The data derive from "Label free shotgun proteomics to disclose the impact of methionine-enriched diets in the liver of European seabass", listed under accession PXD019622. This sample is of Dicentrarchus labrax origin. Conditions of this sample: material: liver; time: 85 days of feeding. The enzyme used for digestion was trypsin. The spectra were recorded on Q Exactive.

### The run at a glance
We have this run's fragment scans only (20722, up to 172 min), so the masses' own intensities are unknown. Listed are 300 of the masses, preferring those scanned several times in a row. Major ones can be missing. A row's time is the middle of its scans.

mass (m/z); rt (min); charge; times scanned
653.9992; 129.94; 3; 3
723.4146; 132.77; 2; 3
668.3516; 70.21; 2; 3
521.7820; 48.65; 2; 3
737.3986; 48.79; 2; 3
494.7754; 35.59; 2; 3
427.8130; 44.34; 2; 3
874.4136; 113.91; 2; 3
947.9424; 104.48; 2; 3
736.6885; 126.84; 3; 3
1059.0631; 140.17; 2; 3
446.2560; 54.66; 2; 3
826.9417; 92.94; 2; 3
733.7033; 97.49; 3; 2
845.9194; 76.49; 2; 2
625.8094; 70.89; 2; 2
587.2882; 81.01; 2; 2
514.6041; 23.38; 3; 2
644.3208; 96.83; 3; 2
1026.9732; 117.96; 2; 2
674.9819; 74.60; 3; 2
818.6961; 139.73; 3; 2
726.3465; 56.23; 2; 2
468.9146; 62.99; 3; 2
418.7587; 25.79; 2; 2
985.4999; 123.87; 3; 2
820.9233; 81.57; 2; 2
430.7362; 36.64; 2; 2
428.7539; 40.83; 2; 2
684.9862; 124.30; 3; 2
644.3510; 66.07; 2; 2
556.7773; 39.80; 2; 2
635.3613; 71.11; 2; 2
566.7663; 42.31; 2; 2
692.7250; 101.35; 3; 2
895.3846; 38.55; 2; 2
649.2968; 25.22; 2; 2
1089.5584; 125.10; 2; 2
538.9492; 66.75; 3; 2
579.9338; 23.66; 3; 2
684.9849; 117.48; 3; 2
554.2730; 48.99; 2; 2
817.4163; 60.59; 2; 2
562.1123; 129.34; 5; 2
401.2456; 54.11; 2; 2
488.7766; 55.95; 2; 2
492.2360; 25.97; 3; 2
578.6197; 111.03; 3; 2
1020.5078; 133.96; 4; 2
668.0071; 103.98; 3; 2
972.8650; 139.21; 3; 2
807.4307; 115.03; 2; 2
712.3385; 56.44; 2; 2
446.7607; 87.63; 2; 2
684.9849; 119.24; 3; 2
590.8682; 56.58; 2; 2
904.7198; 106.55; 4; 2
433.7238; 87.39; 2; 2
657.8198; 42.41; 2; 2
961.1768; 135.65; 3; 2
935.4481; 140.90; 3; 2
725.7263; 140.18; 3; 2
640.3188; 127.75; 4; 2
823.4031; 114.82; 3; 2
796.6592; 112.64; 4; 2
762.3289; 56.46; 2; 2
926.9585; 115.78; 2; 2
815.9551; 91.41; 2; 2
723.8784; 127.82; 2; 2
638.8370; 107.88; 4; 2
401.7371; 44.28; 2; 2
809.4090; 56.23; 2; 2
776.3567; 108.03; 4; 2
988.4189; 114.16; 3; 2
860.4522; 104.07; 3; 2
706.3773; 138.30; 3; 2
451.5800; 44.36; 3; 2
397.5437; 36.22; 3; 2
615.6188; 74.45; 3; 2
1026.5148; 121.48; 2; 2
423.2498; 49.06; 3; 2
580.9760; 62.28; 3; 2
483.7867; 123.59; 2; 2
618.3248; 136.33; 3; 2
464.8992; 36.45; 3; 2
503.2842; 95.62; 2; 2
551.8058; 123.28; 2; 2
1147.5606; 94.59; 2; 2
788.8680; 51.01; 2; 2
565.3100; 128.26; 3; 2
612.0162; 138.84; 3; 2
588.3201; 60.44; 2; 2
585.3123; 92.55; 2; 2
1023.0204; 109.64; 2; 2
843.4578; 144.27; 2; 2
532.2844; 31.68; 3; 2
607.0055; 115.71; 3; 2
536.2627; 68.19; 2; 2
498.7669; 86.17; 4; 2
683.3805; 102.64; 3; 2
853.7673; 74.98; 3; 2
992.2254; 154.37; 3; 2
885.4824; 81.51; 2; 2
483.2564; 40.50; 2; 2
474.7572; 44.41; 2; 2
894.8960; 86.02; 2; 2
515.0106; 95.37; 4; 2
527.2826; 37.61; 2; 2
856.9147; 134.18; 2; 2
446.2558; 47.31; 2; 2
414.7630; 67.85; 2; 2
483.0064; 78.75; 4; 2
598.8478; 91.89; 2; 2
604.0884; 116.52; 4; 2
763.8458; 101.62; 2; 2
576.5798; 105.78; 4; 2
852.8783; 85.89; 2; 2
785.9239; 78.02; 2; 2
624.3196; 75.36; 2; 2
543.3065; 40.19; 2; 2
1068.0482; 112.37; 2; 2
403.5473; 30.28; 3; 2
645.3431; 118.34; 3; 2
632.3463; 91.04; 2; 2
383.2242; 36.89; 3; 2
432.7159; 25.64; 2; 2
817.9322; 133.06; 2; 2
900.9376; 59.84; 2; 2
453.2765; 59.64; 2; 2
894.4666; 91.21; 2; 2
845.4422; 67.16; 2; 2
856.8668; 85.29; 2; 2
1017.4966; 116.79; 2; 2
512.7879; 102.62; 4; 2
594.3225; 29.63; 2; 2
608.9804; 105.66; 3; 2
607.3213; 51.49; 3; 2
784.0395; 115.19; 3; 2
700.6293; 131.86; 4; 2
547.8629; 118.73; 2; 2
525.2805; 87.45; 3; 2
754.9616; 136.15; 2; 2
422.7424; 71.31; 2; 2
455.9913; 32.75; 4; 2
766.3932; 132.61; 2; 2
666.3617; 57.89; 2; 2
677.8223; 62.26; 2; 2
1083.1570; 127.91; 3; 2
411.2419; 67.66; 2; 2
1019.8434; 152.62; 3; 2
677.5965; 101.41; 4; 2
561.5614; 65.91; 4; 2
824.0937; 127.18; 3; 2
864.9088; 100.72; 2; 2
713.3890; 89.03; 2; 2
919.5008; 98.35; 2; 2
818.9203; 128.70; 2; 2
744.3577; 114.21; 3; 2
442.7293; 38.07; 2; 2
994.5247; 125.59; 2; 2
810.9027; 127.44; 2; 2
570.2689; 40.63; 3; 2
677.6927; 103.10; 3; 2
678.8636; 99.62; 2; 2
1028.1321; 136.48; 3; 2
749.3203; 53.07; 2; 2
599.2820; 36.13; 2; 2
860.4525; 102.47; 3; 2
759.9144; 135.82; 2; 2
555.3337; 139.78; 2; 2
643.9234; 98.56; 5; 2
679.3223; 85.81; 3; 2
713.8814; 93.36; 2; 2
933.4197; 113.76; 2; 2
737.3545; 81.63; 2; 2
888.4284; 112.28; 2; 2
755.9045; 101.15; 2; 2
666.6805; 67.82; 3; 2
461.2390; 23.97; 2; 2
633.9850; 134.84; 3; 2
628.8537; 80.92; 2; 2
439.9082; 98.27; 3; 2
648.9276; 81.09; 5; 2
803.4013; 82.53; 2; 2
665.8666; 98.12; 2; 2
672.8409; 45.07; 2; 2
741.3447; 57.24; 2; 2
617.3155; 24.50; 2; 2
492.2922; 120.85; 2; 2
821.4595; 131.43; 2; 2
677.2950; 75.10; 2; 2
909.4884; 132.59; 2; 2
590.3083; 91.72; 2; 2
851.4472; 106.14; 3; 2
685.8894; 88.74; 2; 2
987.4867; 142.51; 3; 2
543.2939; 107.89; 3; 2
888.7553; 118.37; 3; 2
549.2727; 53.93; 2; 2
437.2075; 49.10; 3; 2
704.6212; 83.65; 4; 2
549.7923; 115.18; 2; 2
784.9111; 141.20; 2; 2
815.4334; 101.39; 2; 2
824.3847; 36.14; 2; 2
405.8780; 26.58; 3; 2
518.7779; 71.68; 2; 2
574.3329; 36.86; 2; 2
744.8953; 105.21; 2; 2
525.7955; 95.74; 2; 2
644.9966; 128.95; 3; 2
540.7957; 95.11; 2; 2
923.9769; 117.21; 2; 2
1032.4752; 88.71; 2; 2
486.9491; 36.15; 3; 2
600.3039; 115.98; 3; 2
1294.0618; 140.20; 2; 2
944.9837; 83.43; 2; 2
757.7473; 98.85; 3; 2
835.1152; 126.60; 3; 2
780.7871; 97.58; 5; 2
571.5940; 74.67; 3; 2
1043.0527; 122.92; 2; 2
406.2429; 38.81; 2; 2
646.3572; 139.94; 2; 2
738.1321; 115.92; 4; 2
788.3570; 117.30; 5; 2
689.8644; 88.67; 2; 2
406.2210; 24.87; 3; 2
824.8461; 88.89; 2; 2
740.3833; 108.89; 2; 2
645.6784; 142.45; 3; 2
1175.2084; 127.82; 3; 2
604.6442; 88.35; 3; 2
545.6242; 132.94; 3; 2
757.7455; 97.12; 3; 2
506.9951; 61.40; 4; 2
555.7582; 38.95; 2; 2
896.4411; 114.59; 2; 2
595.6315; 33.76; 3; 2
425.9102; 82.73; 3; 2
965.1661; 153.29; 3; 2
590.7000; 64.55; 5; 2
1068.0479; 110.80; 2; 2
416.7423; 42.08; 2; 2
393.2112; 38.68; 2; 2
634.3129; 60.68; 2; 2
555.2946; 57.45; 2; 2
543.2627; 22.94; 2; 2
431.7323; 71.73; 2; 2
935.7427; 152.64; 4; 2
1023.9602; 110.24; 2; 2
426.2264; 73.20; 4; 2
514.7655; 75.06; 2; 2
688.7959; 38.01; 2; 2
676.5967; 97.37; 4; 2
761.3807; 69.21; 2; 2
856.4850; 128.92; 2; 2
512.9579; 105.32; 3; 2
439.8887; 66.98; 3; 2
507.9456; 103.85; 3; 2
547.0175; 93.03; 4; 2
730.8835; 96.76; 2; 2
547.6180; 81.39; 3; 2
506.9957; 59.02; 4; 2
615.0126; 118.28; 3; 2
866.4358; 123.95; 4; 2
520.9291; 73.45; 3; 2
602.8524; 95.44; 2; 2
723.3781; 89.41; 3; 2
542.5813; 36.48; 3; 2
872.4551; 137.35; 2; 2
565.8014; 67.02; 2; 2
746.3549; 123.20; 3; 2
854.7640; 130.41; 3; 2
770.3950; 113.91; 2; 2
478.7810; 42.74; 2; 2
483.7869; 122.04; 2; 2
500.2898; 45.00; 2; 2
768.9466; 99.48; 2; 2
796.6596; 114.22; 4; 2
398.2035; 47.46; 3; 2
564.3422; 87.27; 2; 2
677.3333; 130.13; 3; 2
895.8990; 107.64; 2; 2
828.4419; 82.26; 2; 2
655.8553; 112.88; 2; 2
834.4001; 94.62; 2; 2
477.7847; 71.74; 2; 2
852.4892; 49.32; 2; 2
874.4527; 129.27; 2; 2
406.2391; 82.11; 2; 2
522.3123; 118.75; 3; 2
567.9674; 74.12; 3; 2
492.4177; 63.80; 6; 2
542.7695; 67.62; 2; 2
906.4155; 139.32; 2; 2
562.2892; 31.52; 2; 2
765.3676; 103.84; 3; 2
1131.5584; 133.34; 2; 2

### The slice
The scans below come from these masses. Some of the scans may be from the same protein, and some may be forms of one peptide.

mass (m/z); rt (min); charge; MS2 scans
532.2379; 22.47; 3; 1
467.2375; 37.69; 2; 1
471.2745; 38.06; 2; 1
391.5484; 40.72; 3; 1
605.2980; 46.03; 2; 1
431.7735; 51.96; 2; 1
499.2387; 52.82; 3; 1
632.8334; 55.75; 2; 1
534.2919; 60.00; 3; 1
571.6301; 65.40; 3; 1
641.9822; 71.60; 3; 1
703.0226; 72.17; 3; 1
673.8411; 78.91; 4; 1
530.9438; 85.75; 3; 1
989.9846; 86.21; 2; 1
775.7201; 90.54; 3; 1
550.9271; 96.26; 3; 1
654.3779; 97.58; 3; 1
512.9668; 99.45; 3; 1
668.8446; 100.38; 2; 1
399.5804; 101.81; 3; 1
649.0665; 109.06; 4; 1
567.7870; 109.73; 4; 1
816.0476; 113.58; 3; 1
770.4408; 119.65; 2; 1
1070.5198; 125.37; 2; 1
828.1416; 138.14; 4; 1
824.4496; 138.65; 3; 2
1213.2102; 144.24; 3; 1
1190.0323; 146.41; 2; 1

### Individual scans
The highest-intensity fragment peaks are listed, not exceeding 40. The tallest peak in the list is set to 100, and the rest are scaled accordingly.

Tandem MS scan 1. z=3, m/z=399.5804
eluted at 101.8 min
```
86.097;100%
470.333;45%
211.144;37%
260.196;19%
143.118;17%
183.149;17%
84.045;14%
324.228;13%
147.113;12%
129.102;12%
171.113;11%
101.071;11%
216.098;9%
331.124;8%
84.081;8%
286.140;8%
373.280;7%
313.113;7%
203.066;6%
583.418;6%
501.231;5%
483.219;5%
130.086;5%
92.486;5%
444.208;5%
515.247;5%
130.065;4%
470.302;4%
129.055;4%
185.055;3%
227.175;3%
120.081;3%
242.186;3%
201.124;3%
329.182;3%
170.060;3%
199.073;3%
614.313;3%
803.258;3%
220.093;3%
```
Matched peaks: 147.113 y1; 260.196 y2; 373.280 y3; 470.333 y4; 583.418 y5; 171.113 b2; 286.140 b3; 501.231 b5; 614.313 b6; 129.102 y1-H2O; 130.086 y1-NH3; 242.186 y2-H2O; 483.219 b5-H2O; 143.118 a2; 183.149 int LP-CO; 185.055 int DS-H2O; 203.066 int DS; 211.144 int LP; 216.098 int SQ; 227.175 int LL; 313.113 int DSQ-H2O; 324.228 int LLP; 329.182 int SQL; 331.124 int DSQ; 444.208 int DSQL; 84.045 imm Q-NH3; 84.081 imm K-NH3; 86.097 imm L/I; 101.071 imm Q
Sequence: AVDSQLLPLIK
ID confidence: firm, 99%
Protein: Large ribosomal subunit protein eL6 (A0A8C4E4Z1)

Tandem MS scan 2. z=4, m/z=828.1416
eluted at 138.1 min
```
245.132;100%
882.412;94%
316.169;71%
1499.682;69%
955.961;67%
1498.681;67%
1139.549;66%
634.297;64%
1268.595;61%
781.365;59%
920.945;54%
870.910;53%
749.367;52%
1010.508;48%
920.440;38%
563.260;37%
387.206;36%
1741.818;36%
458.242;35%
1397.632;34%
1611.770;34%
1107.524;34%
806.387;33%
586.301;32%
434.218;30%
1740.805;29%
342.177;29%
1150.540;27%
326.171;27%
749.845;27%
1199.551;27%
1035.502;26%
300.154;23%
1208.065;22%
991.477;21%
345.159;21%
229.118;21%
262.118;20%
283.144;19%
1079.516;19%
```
Matched peaks: 434.218 y3; 563.260 y4; 634.297 y5; 781.365 y6; 882.412 y7; 1010.508 y8; 1139.549 y9; 1268.595 y10; 1397.632 y11; 1498.681 y12; 749.845 y12^2; 1611.770 y13; 806.387 y13^2; 1740.805 y14; 870.910 y14^2; 920.440 y15^2; 955.961 y16^2; 991.477 y17^2; 1150.540 y21^2; 245.132 b2; 316.169 b3; 387.206 b4; 458.242 b5; 586.301 b6; 749.367 b7; 229.118 int VE; 262.118 int FN; 300.154 int AVE; 342.177 int AAAQ; 920.945 y15^2 iso1; 1499.682 y12 iso1; 1741.818 y14 iso1
Sequence: MIAAAQYFNSGSSAAVELTEEEKTFAEQMR
ID confidence: firm, 99%
Protein: 10-formyltetrahydrofolate dehydrogenase (aldh1l1, A0A8P4KKV0)

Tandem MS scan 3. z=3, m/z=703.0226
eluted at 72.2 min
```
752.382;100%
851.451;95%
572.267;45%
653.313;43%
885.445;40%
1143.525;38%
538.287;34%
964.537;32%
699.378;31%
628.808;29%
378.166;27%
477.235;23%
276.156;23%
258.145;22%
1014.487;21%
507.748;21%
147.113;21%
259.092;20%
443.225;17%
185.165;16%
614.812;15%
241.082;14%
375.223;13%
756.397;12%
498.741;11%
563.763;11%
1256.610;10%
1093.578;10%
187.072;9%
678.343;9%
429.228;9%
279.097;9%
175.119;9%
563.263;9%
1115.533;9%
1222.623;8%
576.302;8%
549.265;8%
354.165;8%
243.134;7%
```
Matched peaks: 147.113 y1; 276.156 y2; 375.223 y3; 538.287 y4; 653.313 y5; 752.382 y6; 851.451 y7; 964.537 y8; 1093.578 y9; 1222.623 y10; 699.378 b6; 756.397 b7; 885.445 b8; 443.225 b8^2; 1014.487 b9; 507.748 b9^2; 1143.525 b10; 572.267 b10^2; 1256.610 b11; 628.808 b11^2; 678.343 b12^2; 258.145 y2-H2O; 498.741 b9-H2O^2; 563.263 b10-H2O^2; 1115.533 a10; 187.072 int GE; 241.082 int EE-H2O; 243.134 int EL; 259.092 int EE; 279.097 int DY; 378.166 int VDY; 477.235 int VVDY; 563.763 b10-H2O^2 iso1
Sequence: KLRGEDGEEELVVDYVEK
ID confidence: firm, 99%
Protein: 10-formyltetrahydrofolate dehydrogenase (aldh1l1, A0A8P4KKV0)

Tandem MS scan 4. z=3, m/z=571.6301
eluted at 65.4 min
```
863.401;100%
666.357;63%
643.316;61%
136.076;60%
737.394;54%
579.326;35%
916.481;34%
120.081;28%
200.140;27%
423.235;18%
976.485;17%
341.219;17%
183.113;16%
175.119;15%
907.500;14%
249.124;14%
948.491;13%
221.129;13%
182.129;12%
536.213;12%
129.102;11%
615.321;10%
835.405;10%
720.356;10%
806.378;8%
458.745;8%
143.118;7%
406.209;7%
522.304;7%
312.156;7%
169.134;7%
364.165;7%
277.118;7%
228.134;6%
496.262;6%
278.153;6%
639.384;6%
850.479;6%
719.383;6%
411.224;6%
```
Matched peaks: 175.119 y1; 423.235 y3; 522.304 y4; 579.326 y5; 666.357 y6; 737.394 y7; 850.479 y8; 907.500 y9; 643.316 b6; 806.378 b7; 863.401 b8; 976.485 b9; 406.209 y3-NH3; 719.383 y7-H2O; 496.262 b5-H2O; 249.124 b5-NH3^2; 615.321 a6; 835.405 a8; 948.491 a9; 120.081 imm F; 136.076 imm Y
Sequence: RANATEYGLASGVFTR
ID confidence: firm, 99%
Protein: 10-formyltetrahydrofolate dehydrogenase (aldh1l1, A0A8P4KKV0)

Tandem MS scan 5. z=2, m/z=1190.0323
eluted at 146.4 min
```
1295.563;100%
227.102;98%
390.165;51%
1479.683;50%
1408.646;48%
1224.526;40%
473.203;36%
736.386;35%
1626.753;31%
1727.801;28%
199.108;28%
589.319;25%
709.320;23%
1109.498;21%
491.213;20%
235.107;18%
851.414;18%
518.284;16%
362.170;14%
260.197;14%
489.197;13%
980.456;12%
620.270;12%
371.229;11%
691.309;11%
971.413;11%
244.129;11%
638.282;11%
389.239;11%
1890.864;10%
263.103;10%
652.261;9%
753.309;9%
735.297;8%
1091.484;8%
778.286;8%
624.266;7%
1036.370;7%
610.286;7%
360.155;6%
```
Matched peaks: 260.197 y2; 389.239 y3; 518.284 y4; 589.319 y5; 736.386 y6; 851.414 y7; 980.456 y8; 1109.498 y9; 1224.526 y10; 1295.563 y11; 1408.646 y12; 1479.683 y13; 1626.753 y14; 1727.801 y15; 1890.864 y16; 263.103 b2; 360.155 b3; 489.197 b4; 652.261 b5; 753.309 b6; 971.413 b8; 371.229 y3-H2O; 1091.484 y9-H2O; 735.297 b6-H2O; 235.107 a2; 624.266 a5; 199.108 int PE-CO; 227.102 int PE; 390.165 int PEY; 491.213 int PEYT; 638.282 int PEYTF; 709.320 int PEYTFA
Sequence: DFPEYTFAIADEEDFAEELK
ID confidence: firm, 99%
Protein: Protein disulfide-isomerase A4 (PDIA4, E6ZII6)

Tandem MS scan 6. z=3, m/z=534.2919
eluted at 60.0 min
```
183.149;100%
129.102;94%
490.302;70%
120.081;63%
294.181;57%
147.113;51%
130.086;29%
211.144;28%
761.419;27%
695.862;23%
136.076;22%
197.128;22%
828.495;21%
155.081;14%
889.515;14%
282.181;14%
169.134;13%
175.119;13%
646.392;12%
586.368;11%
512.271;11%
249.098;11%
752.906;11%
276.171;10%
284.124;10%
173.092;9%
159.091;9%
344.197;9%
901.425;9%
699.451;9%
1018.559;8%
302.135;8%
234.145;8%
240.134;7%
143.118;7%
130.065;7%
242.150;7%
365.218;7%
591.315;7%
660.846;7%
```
Matched peaks: 147.113 y1; 294.181 y2; 197.128 y3^2; 490.302 y4; 646.392 y6; 761.419 y7; 889.515 y8; 1018.559 y9; 695.862 y13^2; 211.144 b2; 282.181 b3; 512.271 b5; 129.102 y1-H2O; 130.086 y1-NH3; 276.171 y2-H2O; 365.218 b4-H2O; 183.149 a2; 155.081 int AT-H2O; 173.092 int AT; 284.124 int ATE-H2O; 302.135 int ATE; 344.197 int PVF; 120.081 imm F
Sequence: PLATEAEKDGVPVFK
ID confidence: firm, 99%
Protein: 10-formyltetrahydrofolate dehydrogenase (aldh1l1, A0A8P4KKV0)

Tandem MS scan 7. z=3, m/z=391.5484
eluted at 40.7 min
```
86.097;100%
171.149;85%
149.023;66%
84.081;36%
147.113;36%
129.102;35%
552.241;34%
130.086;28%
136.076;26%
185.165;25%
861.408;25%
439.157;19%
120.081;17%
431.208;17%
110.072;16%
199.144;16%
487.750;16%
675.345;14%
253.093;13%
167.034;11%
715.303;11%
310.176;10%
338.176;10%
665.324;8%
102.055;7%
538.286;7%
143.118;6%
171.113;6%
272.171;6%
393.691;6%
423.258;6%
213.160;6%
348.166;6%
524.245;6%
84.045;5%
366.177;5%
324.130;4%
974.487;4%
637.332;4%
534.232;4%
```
Matched peaks: 147.113 y1; 310.176 y2; 423.258 y3; 538.286 y4; 675.345 y5; 338.176 y5^2; 861.408 y7; 431.208 y7^2; 974.487 y8; 487.750 y8^2; 199.144 b2; 129.102 y1-H2O; 130.086 y1-NH3; 393.691 y6-H2O^2; 171.149 a2; 143.118 int LG-CO; 171.113 int LG; 185.165 int VL-CO; 213.160 int VL; 253.093 int HD; 324.130 int GEH; 366.177 int HDL; 439.157 int GEHD; 84.045 imm E-H2O; 84.081 imm K-NH3; 86.097 imm L/I; 102.055 imm E; 110.072 imm H; 136.076 imm Y
Sequence: VVLGEHDLYK
ID confidence: firm, 99%
Protein: pancreatic elastase (LOC127372260, A0A8C4H7H0)

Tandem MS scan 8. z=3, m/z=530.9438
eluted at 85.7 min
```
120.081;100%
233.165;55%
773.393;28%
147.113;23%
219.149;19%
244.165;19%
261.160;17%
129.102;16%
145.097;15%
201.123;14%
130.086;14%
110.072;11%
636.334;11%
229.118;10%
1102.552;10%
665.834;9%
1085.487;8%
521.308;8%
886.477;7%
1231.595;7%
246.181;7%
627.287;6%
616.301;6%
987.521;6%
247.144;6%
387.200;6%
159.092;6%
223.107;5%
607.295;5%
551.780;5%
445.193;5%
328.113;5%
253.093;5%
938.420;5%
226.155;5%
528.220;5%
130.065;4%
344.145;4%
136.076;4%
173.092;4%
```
Matched peaks: 147.113 y1; 246.181 y2; 521.308 y4; 636.334 y5; 773.393 y6; 387.200 y6^2; 886.477 y7; 987.521 y8; 1102.552 y9; 551.780 y9^2; 1231.595 y10; 616.301 y10^2; 665.834 y11^2; 261.160 b2; 129.102 y1-H2O; 130.086 y1-NH3; 607.295 y10-H2O^2; 233.165 a2; 201.123 int VE-CO; 219.149 int FV-CO; 229.118 int VE; 247.144 int FV; 253.093 int HD; 344.145 int VED; 445.193 int VEDT; 528.220 int HDQF; 110.072 imm H; 120.081 imm F
Sequence: LFVEDTIHDQFVK
ID confidence: firm, 99%
Protein: 10-formyltetrahydrofolate dehydrogenase (aldh1l1, A0A8P4KKV0)

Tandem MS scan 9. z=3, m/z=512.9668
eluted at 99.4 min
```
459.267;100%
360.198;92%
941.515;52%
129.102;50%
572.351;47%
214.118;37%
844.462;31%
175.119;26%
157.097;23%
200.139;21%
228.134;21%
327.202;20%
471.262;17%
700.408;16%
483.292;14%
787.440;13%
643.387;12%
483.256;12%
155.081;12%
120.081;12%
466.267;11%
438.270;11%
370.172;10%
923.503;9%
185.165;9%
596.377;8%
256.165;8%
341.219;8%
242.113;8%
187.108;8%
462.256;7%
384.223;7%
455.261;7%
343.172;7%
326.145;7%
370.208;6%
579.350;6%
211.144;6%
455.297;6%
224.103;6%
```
Matched peaks: 175.119 y1; 360.198 y3; 459.267 y4; 572.351 y5; 643.387 y6; 700.408 y7; 787.440 y8; 844.462 y9; 941.515 y10; 471.262 y10^2; 157.097 b2; 256.165 b3; 370.208 b4; 483.292 b5; 596.377 b6; 343.172 y3-NH3; 923.503 y10-H2O; 462.256 y10-H2O^2; 466.267 b5-NH3; 579.350 b6-NH3; 129.102 a2; 455.297 a5; 155.081 int PG; 200.139 int NI-CO; 211.144 int LP; 214.118 int VN; 224.103 int PGS-H2O; 228.134 int NI; 242.113 int PGS; 327.202 int VNI; 341.219 int NIL; 370.172 int PGSGA; 438.270 int NILP; 483.256 int PGSGAL
Sequence: GVVNILPGSGALVGQR
ID confidence: firm, 99%
Protein: 10-formyltetrahydrofolate dehydrogenase (aldh1l1, A0A8P4KKV0)

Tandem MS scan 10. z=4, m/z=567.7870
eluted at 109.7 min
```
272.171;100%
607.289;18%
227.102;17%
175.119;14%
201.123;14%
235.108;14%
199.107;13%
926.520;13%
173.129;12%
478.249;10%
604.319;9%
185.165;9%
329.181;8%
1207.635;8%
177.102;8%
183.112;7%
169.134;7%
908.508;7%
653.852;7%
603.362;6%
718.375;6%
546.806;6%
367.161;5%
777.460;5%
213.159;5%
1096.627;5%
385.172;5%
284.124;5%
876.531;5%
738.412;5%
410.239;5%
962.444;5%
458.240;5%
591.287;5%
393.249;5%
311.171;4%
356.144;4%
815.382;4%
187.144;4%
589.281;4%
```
Matched peaks: 393.249 y3; 777.460 y6; 876.531 y7; 546.806 y9^2; 1207.635 y10; 604.319 y10^2; 653.852 y11^2; 718.375 y12^2; 478.249 b4; 607.289 b5; 589.281 b5-H2O; 815.382 b7-H2O; 356.144 int EPE
Sequence: KFAMEPEEVDSEVLRDFVK
ID confidence: firm, 99%
Protein: Protein disulfide-isomerase A4 (PDIA4, E6ZII6)

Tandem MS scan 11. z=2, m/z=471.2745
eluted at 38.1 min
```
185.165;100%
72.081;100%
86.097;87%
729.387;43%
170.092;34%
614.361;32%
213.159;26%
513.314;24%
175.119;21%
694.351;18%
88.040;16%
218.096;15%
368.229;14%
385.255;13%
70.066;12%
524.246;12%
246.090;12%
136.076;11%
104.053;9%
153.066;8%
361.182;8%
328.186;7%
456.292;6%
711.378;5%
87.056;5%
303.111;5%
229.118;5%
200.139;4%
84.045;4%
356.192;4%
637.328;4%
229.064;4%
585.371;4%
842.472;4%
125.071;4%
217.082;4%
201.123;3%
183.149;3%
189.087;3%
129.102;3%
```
Matched peaks: 175.119 y1; 385.255 y3; 456.292 y4; 513.314 y5; 614.361 y6; 729.387 y7; 842.472 y8; 213.159 b2; 328.186 b3; 368.229 y3-NH3; 711.378 y7-H2O; 356.192 y7-H2O^2; 185.165 a2; 189.087 int DT-CO; 201.123 int LD-CO; 217.082 int DT; 229.118 int LD; 70.066 imm P; 72.081 imm V; 86.097 imm L/I; 88.040 imm D
Sequence: VLDTGAPIR
ID confidence: firm, 99%
Protein: ATP synthase subunit beta (LOC127365932, A0A8C4INV2)
Likely also present: NMGLYGER (2+, m/z 470.22): 246.090 b2; 303.111 b3; 361.182 y3; 524.246 y4; 637.328 y5; 694.351 y6

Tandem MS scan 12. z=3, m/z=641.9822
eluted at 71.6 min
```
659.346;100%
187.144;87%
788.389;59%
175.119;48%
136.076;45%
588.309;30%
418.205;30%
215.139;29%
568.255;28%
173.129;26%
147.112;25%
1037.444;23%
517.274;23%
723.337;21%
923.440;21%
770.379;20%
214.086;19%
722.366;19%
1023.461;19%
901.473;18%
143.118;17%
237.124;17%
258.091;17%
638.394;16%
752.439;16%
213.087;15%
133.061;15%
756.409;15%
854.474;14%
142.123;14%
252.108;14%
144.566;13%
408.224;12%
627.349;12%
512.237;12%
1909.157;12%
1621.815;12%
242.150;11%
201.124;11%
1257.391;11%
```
Matched peaks: 175.119 y1; 418.205 y3; 517.274 y4; 588.309 y5; 659.346 y6; 788.389 y7; 901.473 y8; 215.139 b2; 723.337 b6; 1023.461 b8; 512.237 b8^2; 770.379 y7-H2O; 187.144 a2; 242.150 int AAV; 252.108 int HN
Sequence: TLEQHNWNIEAAVQDR
ID confidence: firm, 99%
Protein: FAS-associated factor 2 (faf2, A0A8C4HVV3)

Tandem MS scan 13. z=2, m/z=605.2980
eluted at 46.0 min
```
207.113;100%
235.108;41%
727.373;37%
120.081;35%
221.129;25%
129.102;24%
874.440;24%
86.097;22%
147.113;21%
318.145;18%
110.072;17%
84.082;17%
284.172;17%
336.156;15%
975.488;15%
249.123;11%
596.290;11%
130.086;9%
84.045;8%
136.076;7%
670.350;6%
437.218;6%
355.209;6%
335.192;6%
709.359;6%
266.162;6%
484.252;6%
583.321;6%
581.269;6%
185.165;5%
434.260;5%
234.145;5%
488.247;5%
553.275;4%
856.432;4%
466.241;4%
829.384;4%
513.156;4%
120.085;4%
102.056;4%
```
Matched peaks: 147.113 y1; 284.172 y2; 355.209 y3; 484.252 y4; 583.321 y5; 670.350 y6; 727.373 y7; 874.440 y8; 975.488 y9; 488.247 y9^2; 235.108 b2; 336.156 b3; 129.102 y1-H2O; 130.086 y1-NH3; 266.162 y2-H2O; 466.241 y4-H2O; 709.359 y7-H2O; 856.432 y8-H2O; 553.275 y10-NH3^2; 318.145 b3-H2O; 207.113 a2; 596.290 parent-H2O^2; 221.129 int FT-CO; 249.123 int FT; 84.045 imm E-H2O; 84.082 imm K-NH3; 102.056 imm E; 110.072 imm H; 120.081 imm F
Sequence: SFTFGSVEAHK
ID confidence: firm, 99%
Protein: Dipeptidyl peptidase 3 (dpp3, A0A8C4DG59)

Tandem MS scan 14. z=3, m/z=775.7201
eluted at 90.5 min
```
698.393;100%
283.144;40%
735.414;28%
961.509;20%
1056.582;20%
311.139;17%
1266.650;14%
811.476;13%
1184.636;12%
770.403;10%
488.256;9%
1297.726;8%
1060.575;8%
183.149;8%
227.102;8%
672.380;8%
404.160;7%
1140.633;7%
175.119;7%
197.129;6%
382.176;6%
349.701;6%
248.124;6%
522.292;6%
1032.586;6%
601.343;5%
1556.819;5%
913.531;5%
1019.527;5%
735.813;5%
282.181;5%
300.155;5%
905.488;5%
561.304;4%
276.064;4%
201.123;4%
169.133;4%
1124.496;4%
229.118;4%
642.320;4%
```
Matched peaks: 175.119 y1; 488.256 y4; 601.343 y5; 698.393 y6; 349.701 y6^2; 811.476 y7; 1056.582 y10; 1184.636 y11; 1297.726 y12; 311.139 b2; 382.176 b3; 1124.496 b9-NH3; 283.144 a2; 276.064 int C[Carbamidomethyl]D; 404.160 int C[Carbamidomethyl]DK
Sequence: YFAGWC[Carbamidomethyl]DKIQGSTIPINQAR
ID confidence: firm, 99%
Protein: 10-formyltetrahydrofolate dehydrogenase (aldh1l1, A0A8P4KKV0)

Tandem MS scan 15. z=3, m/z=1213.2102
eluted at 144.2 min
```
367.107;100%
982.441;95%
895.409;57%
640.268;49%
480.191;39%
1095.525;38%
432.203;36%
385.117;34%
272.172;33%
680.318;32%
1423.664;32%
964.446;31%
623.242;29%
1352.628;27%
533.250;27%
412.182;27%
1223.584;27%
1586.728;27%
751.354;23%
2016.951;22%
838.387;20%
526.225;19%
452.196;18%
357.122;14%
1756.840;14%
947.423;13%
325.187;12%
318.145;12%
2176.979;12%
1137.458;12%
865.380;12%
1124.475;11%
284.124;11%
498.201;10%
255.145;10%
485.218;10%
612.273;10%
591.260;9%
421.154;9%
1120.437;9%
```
Matched peaks: -
Sequence: unidentified

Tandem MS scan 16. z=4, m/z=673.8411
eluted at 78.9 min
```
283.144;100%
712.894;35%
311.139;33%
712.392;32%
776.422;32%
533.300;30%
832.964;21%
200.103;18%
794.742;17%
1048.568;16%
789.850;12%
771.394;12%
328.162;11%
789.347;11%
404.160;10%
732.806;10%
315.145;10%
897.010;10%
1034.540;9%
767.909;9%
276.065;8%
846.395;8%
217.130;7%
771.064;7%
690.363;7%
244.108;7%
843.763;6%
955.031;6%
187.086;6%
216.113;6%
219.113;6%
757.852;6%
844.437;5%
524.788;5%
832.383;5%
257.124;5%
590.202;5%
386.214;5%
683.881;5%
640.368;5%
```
Matched peaks: 386.214 y3; 533.300 y9^2; 640.368 y11^2; 683.881 y12^2; 712.392 y13^2; 776.422 y14^2; 832.964 y15^2; 897.010 y16^2; 1034.540 y18^2; 771.064 y20^3; 794.742 y21^3; 843.763 y22^3; 311.139 b2; 1048.568 y9-NH3; 524.788 y9-NH3^2; 767.909 y14-NH3^2; 283.144 a2; 200.103 int QA; 216.113 int GW-CO; 219.113 int FA; 244.108 int GW; 276.065 int C[Carbamidomethyl]D; 315.145 int AGW; 404.160 int C[Carbamidomethyl]DK; 712.894 y13^2 iso1; 771.394 y20^3 iso1
Sequence: YFAGWC[Carbamidomethyl]DKIQGSTIPINQARPNR
ID confidence: firm, 99%
Protein: 10-formyltetrahydrofolate dehydrogenase (aldh1l1, A0A8P4KKV0)

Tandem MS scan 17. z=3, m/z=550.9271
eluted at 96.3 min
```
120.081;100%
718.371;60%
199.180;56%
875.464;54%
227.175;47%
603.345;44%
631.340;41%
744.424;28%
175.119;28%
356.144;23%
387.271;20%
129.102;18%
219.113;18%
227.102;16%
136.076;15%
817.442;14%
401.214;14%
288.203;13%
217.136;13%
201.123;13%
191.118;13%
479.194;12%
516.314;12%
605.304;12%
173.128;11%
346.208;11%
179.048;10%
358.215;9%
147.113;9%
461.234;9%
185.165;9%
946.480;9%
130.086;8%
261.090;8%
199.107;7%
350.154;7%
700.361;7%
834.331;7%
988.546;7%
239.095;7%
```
Matched peaks: 175.119 y1; 288.203 y2; 387.271 y3; 516.314 y4; 603.345 y5; 718.371 y6; 817.442 y7; 946.480 y8; 219.113 b2; 350.154 b3; 479.194 b4; 834.331 b7; 700.361 y6-H2O; 191.118 a2; 199.107 int EP-CO; 227.102 int EP; 261.090 int ME; 356.144 int EPE; 120.081 imm F
Sequence: FAMEPEEVDSEVLR
ID confidence: firm, 99%
Protein: Protein disulfide-isomerase A4 (PDIA4, E6ZII6)
Likely also present: ILMLGLDAAGK (2+, m/z 551.32): 147.113 y1; 227.175 b2; 346.208 y4; 358.215 b3; 461.234 y5; 631.340 y7; 744.424 y8; 875.464 y9; 988.546 y10

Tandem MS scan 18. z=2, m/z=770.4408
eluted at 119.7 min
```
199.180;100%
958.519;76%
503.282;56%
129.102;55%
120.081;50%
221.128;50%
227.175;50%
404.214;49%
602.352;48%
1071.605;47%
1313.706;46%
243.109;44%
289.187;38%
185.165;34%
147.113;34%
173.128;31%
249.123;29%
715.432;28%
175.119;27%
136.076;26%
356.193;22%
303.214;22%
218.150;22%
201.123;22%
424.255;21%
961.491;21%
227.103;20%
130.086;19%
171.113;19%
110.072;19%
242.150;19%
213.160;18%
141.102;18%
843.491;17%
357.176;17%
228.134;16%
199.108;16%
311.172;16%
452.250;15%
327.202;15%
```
Matched peaks: 147.113 y1; 218.150 y2; 289.187 y3; 404.214 y4; 503.282 y5; 602.352 y6; 715.432 y7; 843.491 y8; 958.519 y9; 1071.605 y10; 1313.706 y13; 227.175 b2; 129.102 y1-H2O; 130.086 y1-NH3; 201.123 y2-NH3; 452.250 b5-NH3; 199.180 a2; 171.113 int LG; 185.165 int LV-CO; 213.160 int LV; 228.134 int LGG; 242.150 int QL; 243.109 int GGQ; 356.193 int LGGQ; 357.176 int QLD
Sequence: LLGGQLDQLVVDAAK
ID confidence: firm, 99%
Protein: Arf-GAP with coiled-coil, ANK repeat and PH domain-containing protein (A0A8C4ETB8)

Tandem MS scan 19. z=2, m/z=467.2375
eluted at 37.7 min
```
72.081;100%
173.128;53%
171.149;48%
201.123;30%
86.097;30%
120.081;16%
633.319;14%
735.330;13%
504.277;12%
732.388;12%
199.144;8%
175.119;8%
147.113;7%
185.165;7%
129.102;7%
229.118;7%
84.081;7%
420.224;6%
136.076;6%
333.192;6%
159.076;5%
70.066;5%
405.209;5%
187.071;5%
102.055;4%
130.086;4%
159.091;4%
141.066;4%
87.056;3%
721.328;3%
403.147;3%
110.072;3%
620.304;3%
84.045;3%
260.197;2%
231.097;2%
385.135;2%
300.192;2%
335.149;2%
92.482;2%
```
Matched peaks: 147.113 y1; 333.192 y2; 420.224 y3; 620.304 y5; 735.330 y6; 199.144 b2; 129.102 y1-H2O; 130.086 y1-NH3; 171.149 a2; 159.076 int DA-CO; 187.071 int DA; 403.147 int DAES; 72.081 imm V; 84.045 imm E-H2O; 84.081 imm K-NH3; 102.055 imm E; 159.091 imm W
Sequence: VVDAESWK
ID confidence: firm, 99%
Protein: threonine--tRNA ligase (A0A8C4H8M9)
Likely also present: SLVEVTER (2+, m/z 466.76): 175.119 y1; 201.123 b2; 300.192 b3; 405.209 y3; 504.277 y4; 633.319 y5; 732.388 y6

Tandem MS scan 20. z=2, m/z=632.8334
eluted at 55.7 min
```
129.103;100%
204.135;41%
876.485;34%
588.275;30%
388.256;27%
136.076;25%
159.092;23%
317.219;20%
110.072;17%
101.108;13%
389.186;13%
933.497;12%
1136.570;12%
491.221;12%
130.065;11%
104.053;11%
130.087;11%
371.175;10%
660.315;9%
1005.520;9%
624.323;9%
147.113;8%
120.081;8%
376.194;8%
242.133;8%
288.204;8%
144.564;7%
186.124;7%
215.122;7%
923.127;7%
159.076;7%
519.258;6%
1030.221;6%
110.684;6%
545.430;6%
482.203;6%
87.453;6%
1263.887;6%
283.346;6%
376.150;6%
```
Matched peaks: 147.113 y1; 204.135 y2; 317.219 y3; 388.256 y4; 876.485 y8; 1005.520 y9; 1136.570 y10; 389.186 b3; 129.103 y1-H2O; 130.087 y1-NH3; 186.124 y2-H2O; 242.133 b2-H2O; 371.175 b3-H2O; 101.108 a1; 624.323 parent-NH3^2; 376.150 int PDY; 104.053 imm M; 136.076 imm Y
Sequence: KMEPDYLALGK
ID confidence: firm, 99%
Protein: Protein disulfide-isomerase A4 (PDIA4, E6ZII6)

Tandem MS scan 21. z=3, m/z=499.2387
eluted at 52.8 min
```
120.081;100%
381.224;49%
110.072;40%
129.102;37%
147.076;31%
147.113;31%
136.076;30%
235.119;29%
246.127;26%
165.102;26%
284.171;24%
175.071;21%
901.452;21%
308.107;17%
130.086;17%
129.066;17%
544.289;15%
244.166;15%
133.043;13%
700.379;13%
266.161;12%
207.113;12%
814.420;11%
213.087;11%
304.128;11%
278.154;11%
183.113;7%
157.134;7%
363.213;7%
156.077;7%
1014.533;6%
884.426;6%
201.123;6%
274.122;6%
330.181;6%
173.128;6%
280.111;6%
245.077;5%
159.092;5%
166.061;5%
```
Matched peaks: 147.113 y1; 284.171 y2; 381.224 y3; 544.289 y4; 700.379 y6; 814.420 y7; 901.452 y8; 1014.533 y9; 175.071 b2; 129.102 y1-H2O; 130.086 y1-NH3; 266.161 y2-H2O; 363.213 y3-H2O; 884.426 y8-NH3; 304.128 b3-H2O; 147.076 a2; 173.128 int LS-CO; 183.113 int LS-H2O; 201.123 int LS; 235.119 int PH; 246.127 int C[Carbamidomethyl]L-CO; 274.122 int C[Carbamidomethyl]L; 280.111 int FC[Carbamidomethyl]-CO; 308.107 int FC[Carbamidomethyl]; 110.072 imm H; 120.081 imm F; 133.043 imm C(cam); 136.076 imm Y
Sequence: SSFC[Carbamidomethyl]LSNGVYPHK
ID confidence: firm, 99%
Protein: Large ribosomal subunit protein eL6 (A0A8C4E4Z1)

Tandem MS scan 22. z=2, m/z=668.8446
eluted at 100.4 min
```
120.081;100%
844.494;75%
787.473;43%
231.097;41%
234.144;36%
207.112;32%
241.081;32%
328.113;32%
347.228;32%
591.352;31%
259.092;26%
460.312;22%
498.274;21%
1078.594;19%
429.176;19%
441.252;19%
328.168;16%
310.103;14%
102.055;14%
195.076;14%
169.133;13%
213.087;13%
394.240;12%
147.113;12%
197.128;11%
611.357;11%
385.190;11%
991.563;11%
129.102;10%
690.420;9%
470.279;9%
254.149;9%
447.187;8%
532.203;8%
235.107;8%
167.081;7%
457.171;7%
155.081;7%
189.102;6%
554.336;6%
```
Matched peaks: 147.113 y1; 234.144 y2; 347.228 y3; 460.312 y4; 591.352 y5; 690.420 y6; 787.473 y7; 394.240 y7^2; 844.494 y8; 991.563 y9; 1078.594 y10; 259.092 b2; 129.102 y1-H2O; 241.081 b2-H2O; 328.113 b3-H2O; 532.203 b5-H2O; 102.055 a1; 231.097 a2; 155.081 int GP; 169.133 int PV-CO; 197.128 int PV; 207.112 int SF-CO; 235.107 int SF; 254.149 int GPV; 328.168 int PVM; 385.190 int GPVM; 441.252 int PVMI; 554.336 int PVMII; 120.081 imm F
Sequence: EESFGPVMIISK
ID confidence: firm, 99%
Protein: 10-formyltetrahydrofolate dehydrogenase (aldh1l1, A0A8P4KKV0)

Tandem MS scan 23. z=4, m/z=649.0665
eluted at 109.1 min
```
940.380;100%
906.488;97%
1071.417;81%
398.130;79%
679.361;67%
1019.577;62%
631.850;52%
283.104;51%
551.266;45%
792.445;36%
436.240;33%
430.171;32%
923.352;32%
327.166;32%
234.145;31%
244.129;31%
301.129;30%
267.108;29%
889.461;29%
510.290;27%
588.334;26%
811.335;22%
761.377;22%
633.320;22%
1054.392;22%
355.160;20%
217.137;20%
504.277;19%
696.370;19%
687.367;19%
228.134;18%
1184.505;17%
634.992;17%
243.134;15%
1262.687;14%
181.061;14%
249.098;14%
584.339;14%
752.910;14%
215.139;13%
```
Matched peaks: 234.145 y2; 436.240 y4; 551.266 y5; 679.361 y6; 792.445 y7; 906.488 y8; 1019.577 y9; 510.290 y9^2; 588.334 y11^2; 1262.687 y12; 631.850 y12^2; 696.370 y13^2; 752.910 y14^2; 889.461 y8-NH3; 687.367 y13-H2O^2; 283.104 b3-H2O; 398.130 b4-H2O; 811.335 b7-H2O; 940.380 b8-H2O; 1071.417 b9-H2O; 1184.505 b10-H2O; 215.139 int IE-CO; 228.134 int IN; 243.134 int IE; 244.129 int KD; 249.098 int HE-H2O; 267.108 int HE; 301.129 int YH; 430.171 int YHE
Sequence: EGNDLYHEMIESGVINLKDTTSK
ID confidence: firm, 99%
Protein: ATP synthase subunit beta (LOC127365932, A0A8C4INV2)

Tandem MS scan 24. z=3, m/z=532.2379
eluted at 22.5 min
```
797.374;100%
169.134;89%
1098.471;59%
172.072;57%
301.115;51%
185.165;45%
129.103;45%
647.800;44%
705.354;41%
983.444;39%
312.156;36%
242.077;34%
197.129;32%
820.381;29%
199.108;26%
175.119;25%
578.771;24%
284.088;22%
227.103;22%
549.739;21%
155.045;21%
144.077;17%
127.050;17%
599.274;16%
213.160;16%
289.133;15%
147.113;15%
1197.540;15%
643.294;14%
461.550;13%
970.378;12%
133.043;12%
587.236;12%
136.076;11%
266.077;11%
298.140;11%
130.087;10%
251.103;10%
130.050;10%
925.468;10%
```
Matched peaks: 147.113 y1; 705.354 y6; 820.381 y7; 983.444 y8; 1098.471 y9; 549.739 y9^2; 1197.540 y10; 599.274 y10^2; 647.800 y11^2; 172.072 b2; 301.115 b3; 129.103 y1-H2O; 130.087 y1-NH3; 155.045 b2-NH3; 284.088 b3-NH3; 144.077 a2; 169.134 int PV-CO; 197.129 int PV; 199.108 int EP-CO; 227.103 int EP; 312.156 int PVD; 136.076 imm Y
Sequence: NGEPVDYDGDRTEK
ID confidence: firm, 99%
Protein: Protein disulfide-isomerase A4 (PDIA4, E6ZII6)

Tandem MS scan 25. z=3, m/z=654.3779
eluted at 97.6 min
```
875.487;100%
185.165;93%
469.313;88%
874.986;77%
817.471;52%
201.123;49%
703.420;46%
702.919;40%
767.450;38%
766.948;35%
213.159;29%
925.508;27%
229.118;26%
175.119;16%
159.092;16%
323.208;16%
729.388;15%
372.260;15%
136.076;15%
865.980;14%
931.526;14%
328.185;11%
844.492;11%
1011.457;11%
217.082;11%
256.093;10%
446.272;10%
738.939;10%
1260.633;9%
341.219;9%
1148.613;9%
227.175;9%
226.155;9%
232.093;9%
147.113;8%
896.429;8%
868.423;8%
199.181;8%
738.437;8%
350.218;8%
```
Relative to scan 11, this peptide measures about 1019.58 Da heavier. Recurring here: scan 11's b2, b3 and y1.
Matched peaks: 175.119 y1; 446.272 y4; 729.388 y7; 925.508 y9; 702.919 y13^2; 738.437 y14^2; 766.948 y15^2; 817.471 y16^2; 874.986 y17^2; 931.526 y18^2; 213.159 b2; 328.185 b3; 865.980 y17-H2O^2; 185.165 a2; 201.123 int LD-CO; 217.082 int DT; 229.118 int LD; 703.420 y13^2 iso1; 738.939 y14^2 iso1; 767.450 y15^2 iso1; 875.487 y17^2 iso1
Sequence: VLDTGAPIRIPVGPETLGR
ID confidence: firm, 99%
Protein: ATP synthase subunit beta (LOC127365932, A0A8C4INV2)

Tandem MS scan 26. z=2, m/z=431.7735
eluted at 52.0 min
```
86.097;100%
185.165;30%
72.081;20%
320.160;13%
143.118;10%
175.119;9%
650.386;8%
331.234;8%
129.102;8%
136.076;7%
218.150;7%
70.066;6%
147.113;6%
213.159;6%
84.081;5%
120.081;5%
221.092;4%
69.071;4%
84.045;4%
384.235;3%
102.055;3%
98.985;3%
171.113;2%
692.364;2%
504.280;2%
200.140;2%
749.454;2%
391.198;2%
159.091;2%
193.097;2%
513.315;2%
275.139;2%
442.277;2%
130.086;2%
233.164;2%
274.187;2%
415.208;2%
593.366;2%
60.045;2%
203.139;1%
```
Matched peaks: 147.113 y1; 218.150 y2; 331.234 y3; 593.366 y5; 650.386 y6; 749.454 y7; 213.159 b2; 129.102 y1-H2O; 130.086 y1-NH3; 200.140 y2-H2O; 185.165 a2; 193.097 int GY-CO; 221.092 int GY; 320.160 int VGY; 72.081 imm V; 84.081 imm K-NH3; 86.097 imm L/I; 136.076 imm Y
Sequence: IVGYVLAK
ID confidence: firm, 99%
Protein: N-terminal amino-acid N(alpha)-acetyltransferase NatA (naa10, A0A8C4I5E2)

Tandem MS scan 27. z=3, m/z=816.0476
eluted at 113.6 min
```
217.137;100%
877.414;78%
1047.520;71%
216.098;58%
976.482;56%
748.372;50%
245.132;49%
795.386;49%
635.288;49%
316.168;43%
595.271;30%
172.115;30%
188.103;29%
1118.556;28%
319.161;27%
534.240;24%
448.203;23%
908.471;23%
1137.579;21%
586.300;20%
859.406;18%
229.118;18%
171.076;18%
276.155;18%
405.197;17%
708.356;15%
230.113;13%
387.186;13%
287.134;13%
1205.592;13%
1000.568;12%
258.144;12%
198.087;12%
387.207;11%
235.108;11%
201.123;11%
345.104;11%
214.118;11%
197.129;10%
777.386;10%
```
Against scan 2, this peptide measures about 863.42 Da lighter. The peaks in common include scan 2's b2, b3, b4 and b6.
Matched peaks: 276.155 y2; 405.197 y3; 534.240 y4; 635.288 y5; 748.372 y6; 877.414 y7; 976.482 y8; 1047.520 y9; 1118.556 y10; 1205.592 y11; 245.132 b2; 316.168 b3; 387.207 b4; 586.300 b6; 258.144 y2-H2O; 387.186 y3-H2O; 859.406 y7-H2O; 217.137 a2; 201.123 int VE-CO; 214.118 int AAA; 229.118 int VE; 230.113 int SAA
Sequence: MIAAAQYFNSGSSAAVELTEEEK
ID confidence: good, 90%
Protein: 10-formyltetrahydrofolate dehydrogenase (aldh1l1, A0A8P4KKV0)

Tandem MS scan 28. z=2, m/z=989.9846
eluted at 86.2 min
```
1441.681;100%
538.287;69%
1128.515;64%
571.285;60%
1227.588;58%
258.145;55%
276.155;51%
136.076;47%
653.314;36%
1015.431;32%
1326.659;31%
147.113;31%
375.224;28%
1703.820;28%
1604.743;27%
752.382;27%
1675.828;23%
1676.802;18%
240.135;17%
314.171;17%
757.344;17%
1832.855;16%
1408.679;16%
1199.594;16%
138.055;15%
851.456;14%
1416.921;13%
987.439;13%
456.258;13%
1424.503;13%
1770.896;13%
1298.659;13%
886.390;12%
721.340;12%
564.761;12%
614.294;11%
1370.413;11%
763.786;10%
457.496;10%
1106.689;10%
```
Relative to scan 3, this peptide measures about 128.09 Da lighter. The peaks in common include that scan's y1, y2, y3, y4, y5, y6 and y7. Moved by the same mass: that scan's b6 to 571.285 (b5 here), b8 to 757.344 (b7 here), b9 to 886.390 (b8 here), b10 to 1015.431 (b9 here), b11 to 1128.515 (b10 here).
Matched peaks: 147.113 y1; 276.155 y2; 375.224 y3; 538.287 y4; 653.314 y5; 752.382 y6; 851.456 y7; 1408.679 y12; 456.258 b4; 571.285 b5; 757.344 b7; 886.390 b8; 1015.431 b9; 1128.515 b10; 564.761 b10^2; 1227.588 b11; 614.294 b11^2; 1326.659 b12; 1441.681 b13; 721.340 b13^2; 1604.743 b14; 1703.820 b15; 1832.855 b16; 258.145 y2-H2O; 987.439 a9; 1199.594 a11; 1298.659 a12; 1675.828 a15; 314.171 int VVD; 136.076 imm Y
Sequence: LRGEDGEEELVVDYVEK
ID confidence: firm, 99%
Protein: 10-formyltetrahydrofolate dehydrogenase (aldh1l1, A0A8P4KKV0)

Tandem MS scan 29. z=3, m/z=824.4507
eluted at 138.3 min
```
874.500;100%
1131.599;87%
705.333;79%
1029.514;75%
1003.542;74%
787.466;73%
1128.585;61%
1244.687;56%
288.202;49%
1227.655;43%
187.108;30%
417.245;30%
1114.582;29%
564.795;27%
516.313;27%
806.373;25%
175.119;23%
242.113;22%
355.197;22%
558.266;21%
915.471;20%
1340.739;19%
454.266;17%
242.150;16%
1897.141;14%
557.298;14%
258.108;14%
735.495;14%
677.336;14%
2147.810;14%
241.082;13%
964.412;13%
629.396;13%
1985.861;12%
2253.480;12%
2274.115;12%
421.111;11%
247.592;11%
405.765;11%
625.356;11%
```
Matched peaks: 175.119 y1; 288.202 y2; 417.245 y3; 516.313 y4; 629.396 y5; 787.466 y7; 874.500 y8; 1003.542 y9; 1131.599 y10; 1244.687 y11; 187.108 b2; 558.266 b5; 705.333 b6; 915.471 b8; 1029.514 b9; 1128.585 b10; 564.795 b10^2; 1227.655 b11; 1340.739 b12; 1114.582 y10-NH3; 557.298 y10-H2O^2; 677.336 a6; 242.150 int IQ; 258.108 int QE
Sequence: SVYAHFPINVVIQESGTLVEIR
ID confidence: firm, 99%
Protein: Large ribosomal subunit protein uL6 (rpl9, A0A8C4IW25)

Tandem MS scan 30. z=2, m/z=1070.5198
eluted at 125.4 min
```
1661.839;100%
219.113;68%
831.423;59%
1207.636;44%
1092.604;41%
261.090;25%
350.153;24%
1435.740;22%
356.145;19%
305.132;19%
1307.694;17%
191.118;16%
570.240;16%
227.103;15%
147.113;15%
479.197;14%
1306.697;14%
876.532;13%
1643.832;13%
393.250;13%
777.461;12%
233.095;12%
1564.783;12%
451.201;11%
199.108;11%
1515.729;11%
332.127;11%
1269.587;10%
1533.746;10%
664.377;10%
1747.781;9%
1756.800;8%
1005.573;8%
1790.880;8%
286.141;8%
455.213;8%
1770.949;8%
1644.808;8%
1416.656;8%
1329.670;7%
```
Against scan 10, this peptide measures about 128.09 Da lighter. The peaks in common include scan 10's y3, y6, y7 and y10. Shifted by that mass: that scan's b4 to 350.153 (b3 here), b5 to 479.197 (b4 here).
Matched peaks: 147.113 y1; 393.250 y3; 664.377 y5; 777.461 y6; 876.532 y7; 1005.573 y8; 1092.604 y9; 1207.636 y10; 1306.697 y11; 1435.740 y12; 1564.783 y13; 1661.839 y14; 831.423 y14^2; 1790.880 y15; 219.113 b2; 350.153 b3; 479.197 b4; 1747.781 b15; 1643.832 y14-H2O; 1644.808 y14-NH3; 191.118 a2; 451.201 a4; 199.108 int EP-CO; 227.103 int EP; 233.095 int ME-CO; 261.090 int ME; 332.127 int AME; 356.145 int EPE; 455.213 int PEEV; 570.240 int PEEVD; 1307.694 y11 iso1
Sequence: FAMEPEEVDSEVLRDFVK
ID confidence: firm, 99%
Protein: Protein disulfide-isomerase A4 (PDIA4, E6ZII6)

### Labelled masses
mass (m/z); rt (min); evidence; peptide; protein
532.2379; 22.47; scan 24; NGEPVDYDGDRTEK; PDIA4
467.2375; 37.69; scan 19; VVDAESWK; threonine--tRNA ligase (A0A8C4H8M9)
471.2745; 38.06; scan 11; VLDTGAPIR; ATP synthase subunit beta (A0A8C4INV2)
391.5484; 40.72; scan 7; VVLGEHDLYK; pancreatic elastase (A0A8C4H7H0)
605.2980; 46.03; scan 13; SFTFGSVEAHK; dpp3
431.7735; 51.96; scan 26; IVGYVLAK; naa10
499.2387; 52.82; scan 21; SSFC[Carbamidomethyl]LSNGVYPHK; Large ribosomal subunit protein eL6 (A0A8C4E4Z1)
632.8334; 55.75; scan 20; KMEPDYLALGK; PDIA4
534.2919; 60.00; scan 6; PLATEAEKDGVPVFK; aldh1l1
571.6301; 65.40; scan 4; RANATEYGLASGVFTR; aldh1l1
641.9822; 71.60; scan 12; TLEQHNWNIEAAVQDR; faf2
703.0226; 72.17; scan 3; KLRGEDGEEELVVDYVEK; aldh1l1
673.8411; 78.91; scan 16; YFAGWC[Carbamidomethyl]DKIQGSTIPINQARPNR; aldh1l1
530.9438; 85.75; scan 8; LFVEDTIHDQFVK; aldh1l1
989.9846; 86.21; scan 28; LRGEDGEEELVVDYVEK; aldh1l1
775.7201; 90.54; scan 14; YFAGWC[Carbamidomethyl]DKIQGSTIPINQAR; aldh1l1
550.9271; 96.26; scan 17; FAMEPEEVDSEVLR; PDIA4
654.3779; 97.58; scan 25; VLDTGAPIRIPVGPETLGR; ATP synthase subunit beta (A0A8C4INV2)
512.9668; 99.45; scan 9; GVVNILPGSGALVGQR; aldh1l1
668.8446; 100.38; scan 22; EESFGPVMIISK; aldh1l1
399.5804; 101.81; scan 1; AVDSQLLPLIK; Large ribosomal subunit protein eL6 (A0A8C4E4Z1)
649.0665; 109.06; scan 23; EGNDLYHEMIESGVINLKDTTSK; ATP synthase subunit beta (A0A8C4INV2)
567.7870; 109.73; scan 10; KFAMEPEEVDSEVLRDFVK; PDIA4
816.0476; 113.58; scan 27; MIAAAQYFNSGSSAAVELTEEEK; aldh1l1
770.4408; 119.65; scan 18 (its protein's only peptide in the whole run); LLGGQLDQLVVDAAK; Arf-GAP with coiled-coil, ANK repeat and PH domain-containing protein (A0A8C4ETB8) (rests on one peptide)
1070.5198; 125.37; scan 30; FAMEPEEVDSEVLRDFVK; PDIA4
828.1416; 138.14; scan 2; MIAAAQYFNSGSSAAVELTEEEKTFAEQMR; aldh1l1
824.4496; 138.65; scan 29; SVYAHFPINVVIQESGTLVEIR; rpl9
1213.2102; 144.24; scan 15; unknown; -
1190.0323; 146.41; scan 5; DFPEYTFAIADEEDFAEELK; PDIA4

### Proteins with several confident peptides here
- Scans 1 and 21: 2 peptides of Large ribosomal subunit protein eL6 (A0A8C4E4Z1). These scans cover residues 214-224 and 235-247 of its 250 residues.
- Scans 2, 3, 4, 6, 8, 9, 14, 16, 22, 27 and 28: 11 peptides of 10-formyltetrahydrofolate dehydrogenase (aldh1l1, A0A8P4KKV0). These scans cover residues 41-55, 298-327, 393-410, 531-553, 620-635, 712-724, 802-813 and 825-840 of its 901 residues.
- Scans 5, 10, 17, 20, 24 and 30: 6 peptides of Protein disulfide-isomerase A4 (PDIA4, E6ZII6). These scans cover residues 143-156, 442-461, 483-501 and 558-568 of its 643 residues.
- Scans 11, 23 and 25: 3 peptides of ATP synthase subunit beta (LOC127365932, A0A8C4INV2). These scans cover residues 119-137 and 236-258 of its 522 residues.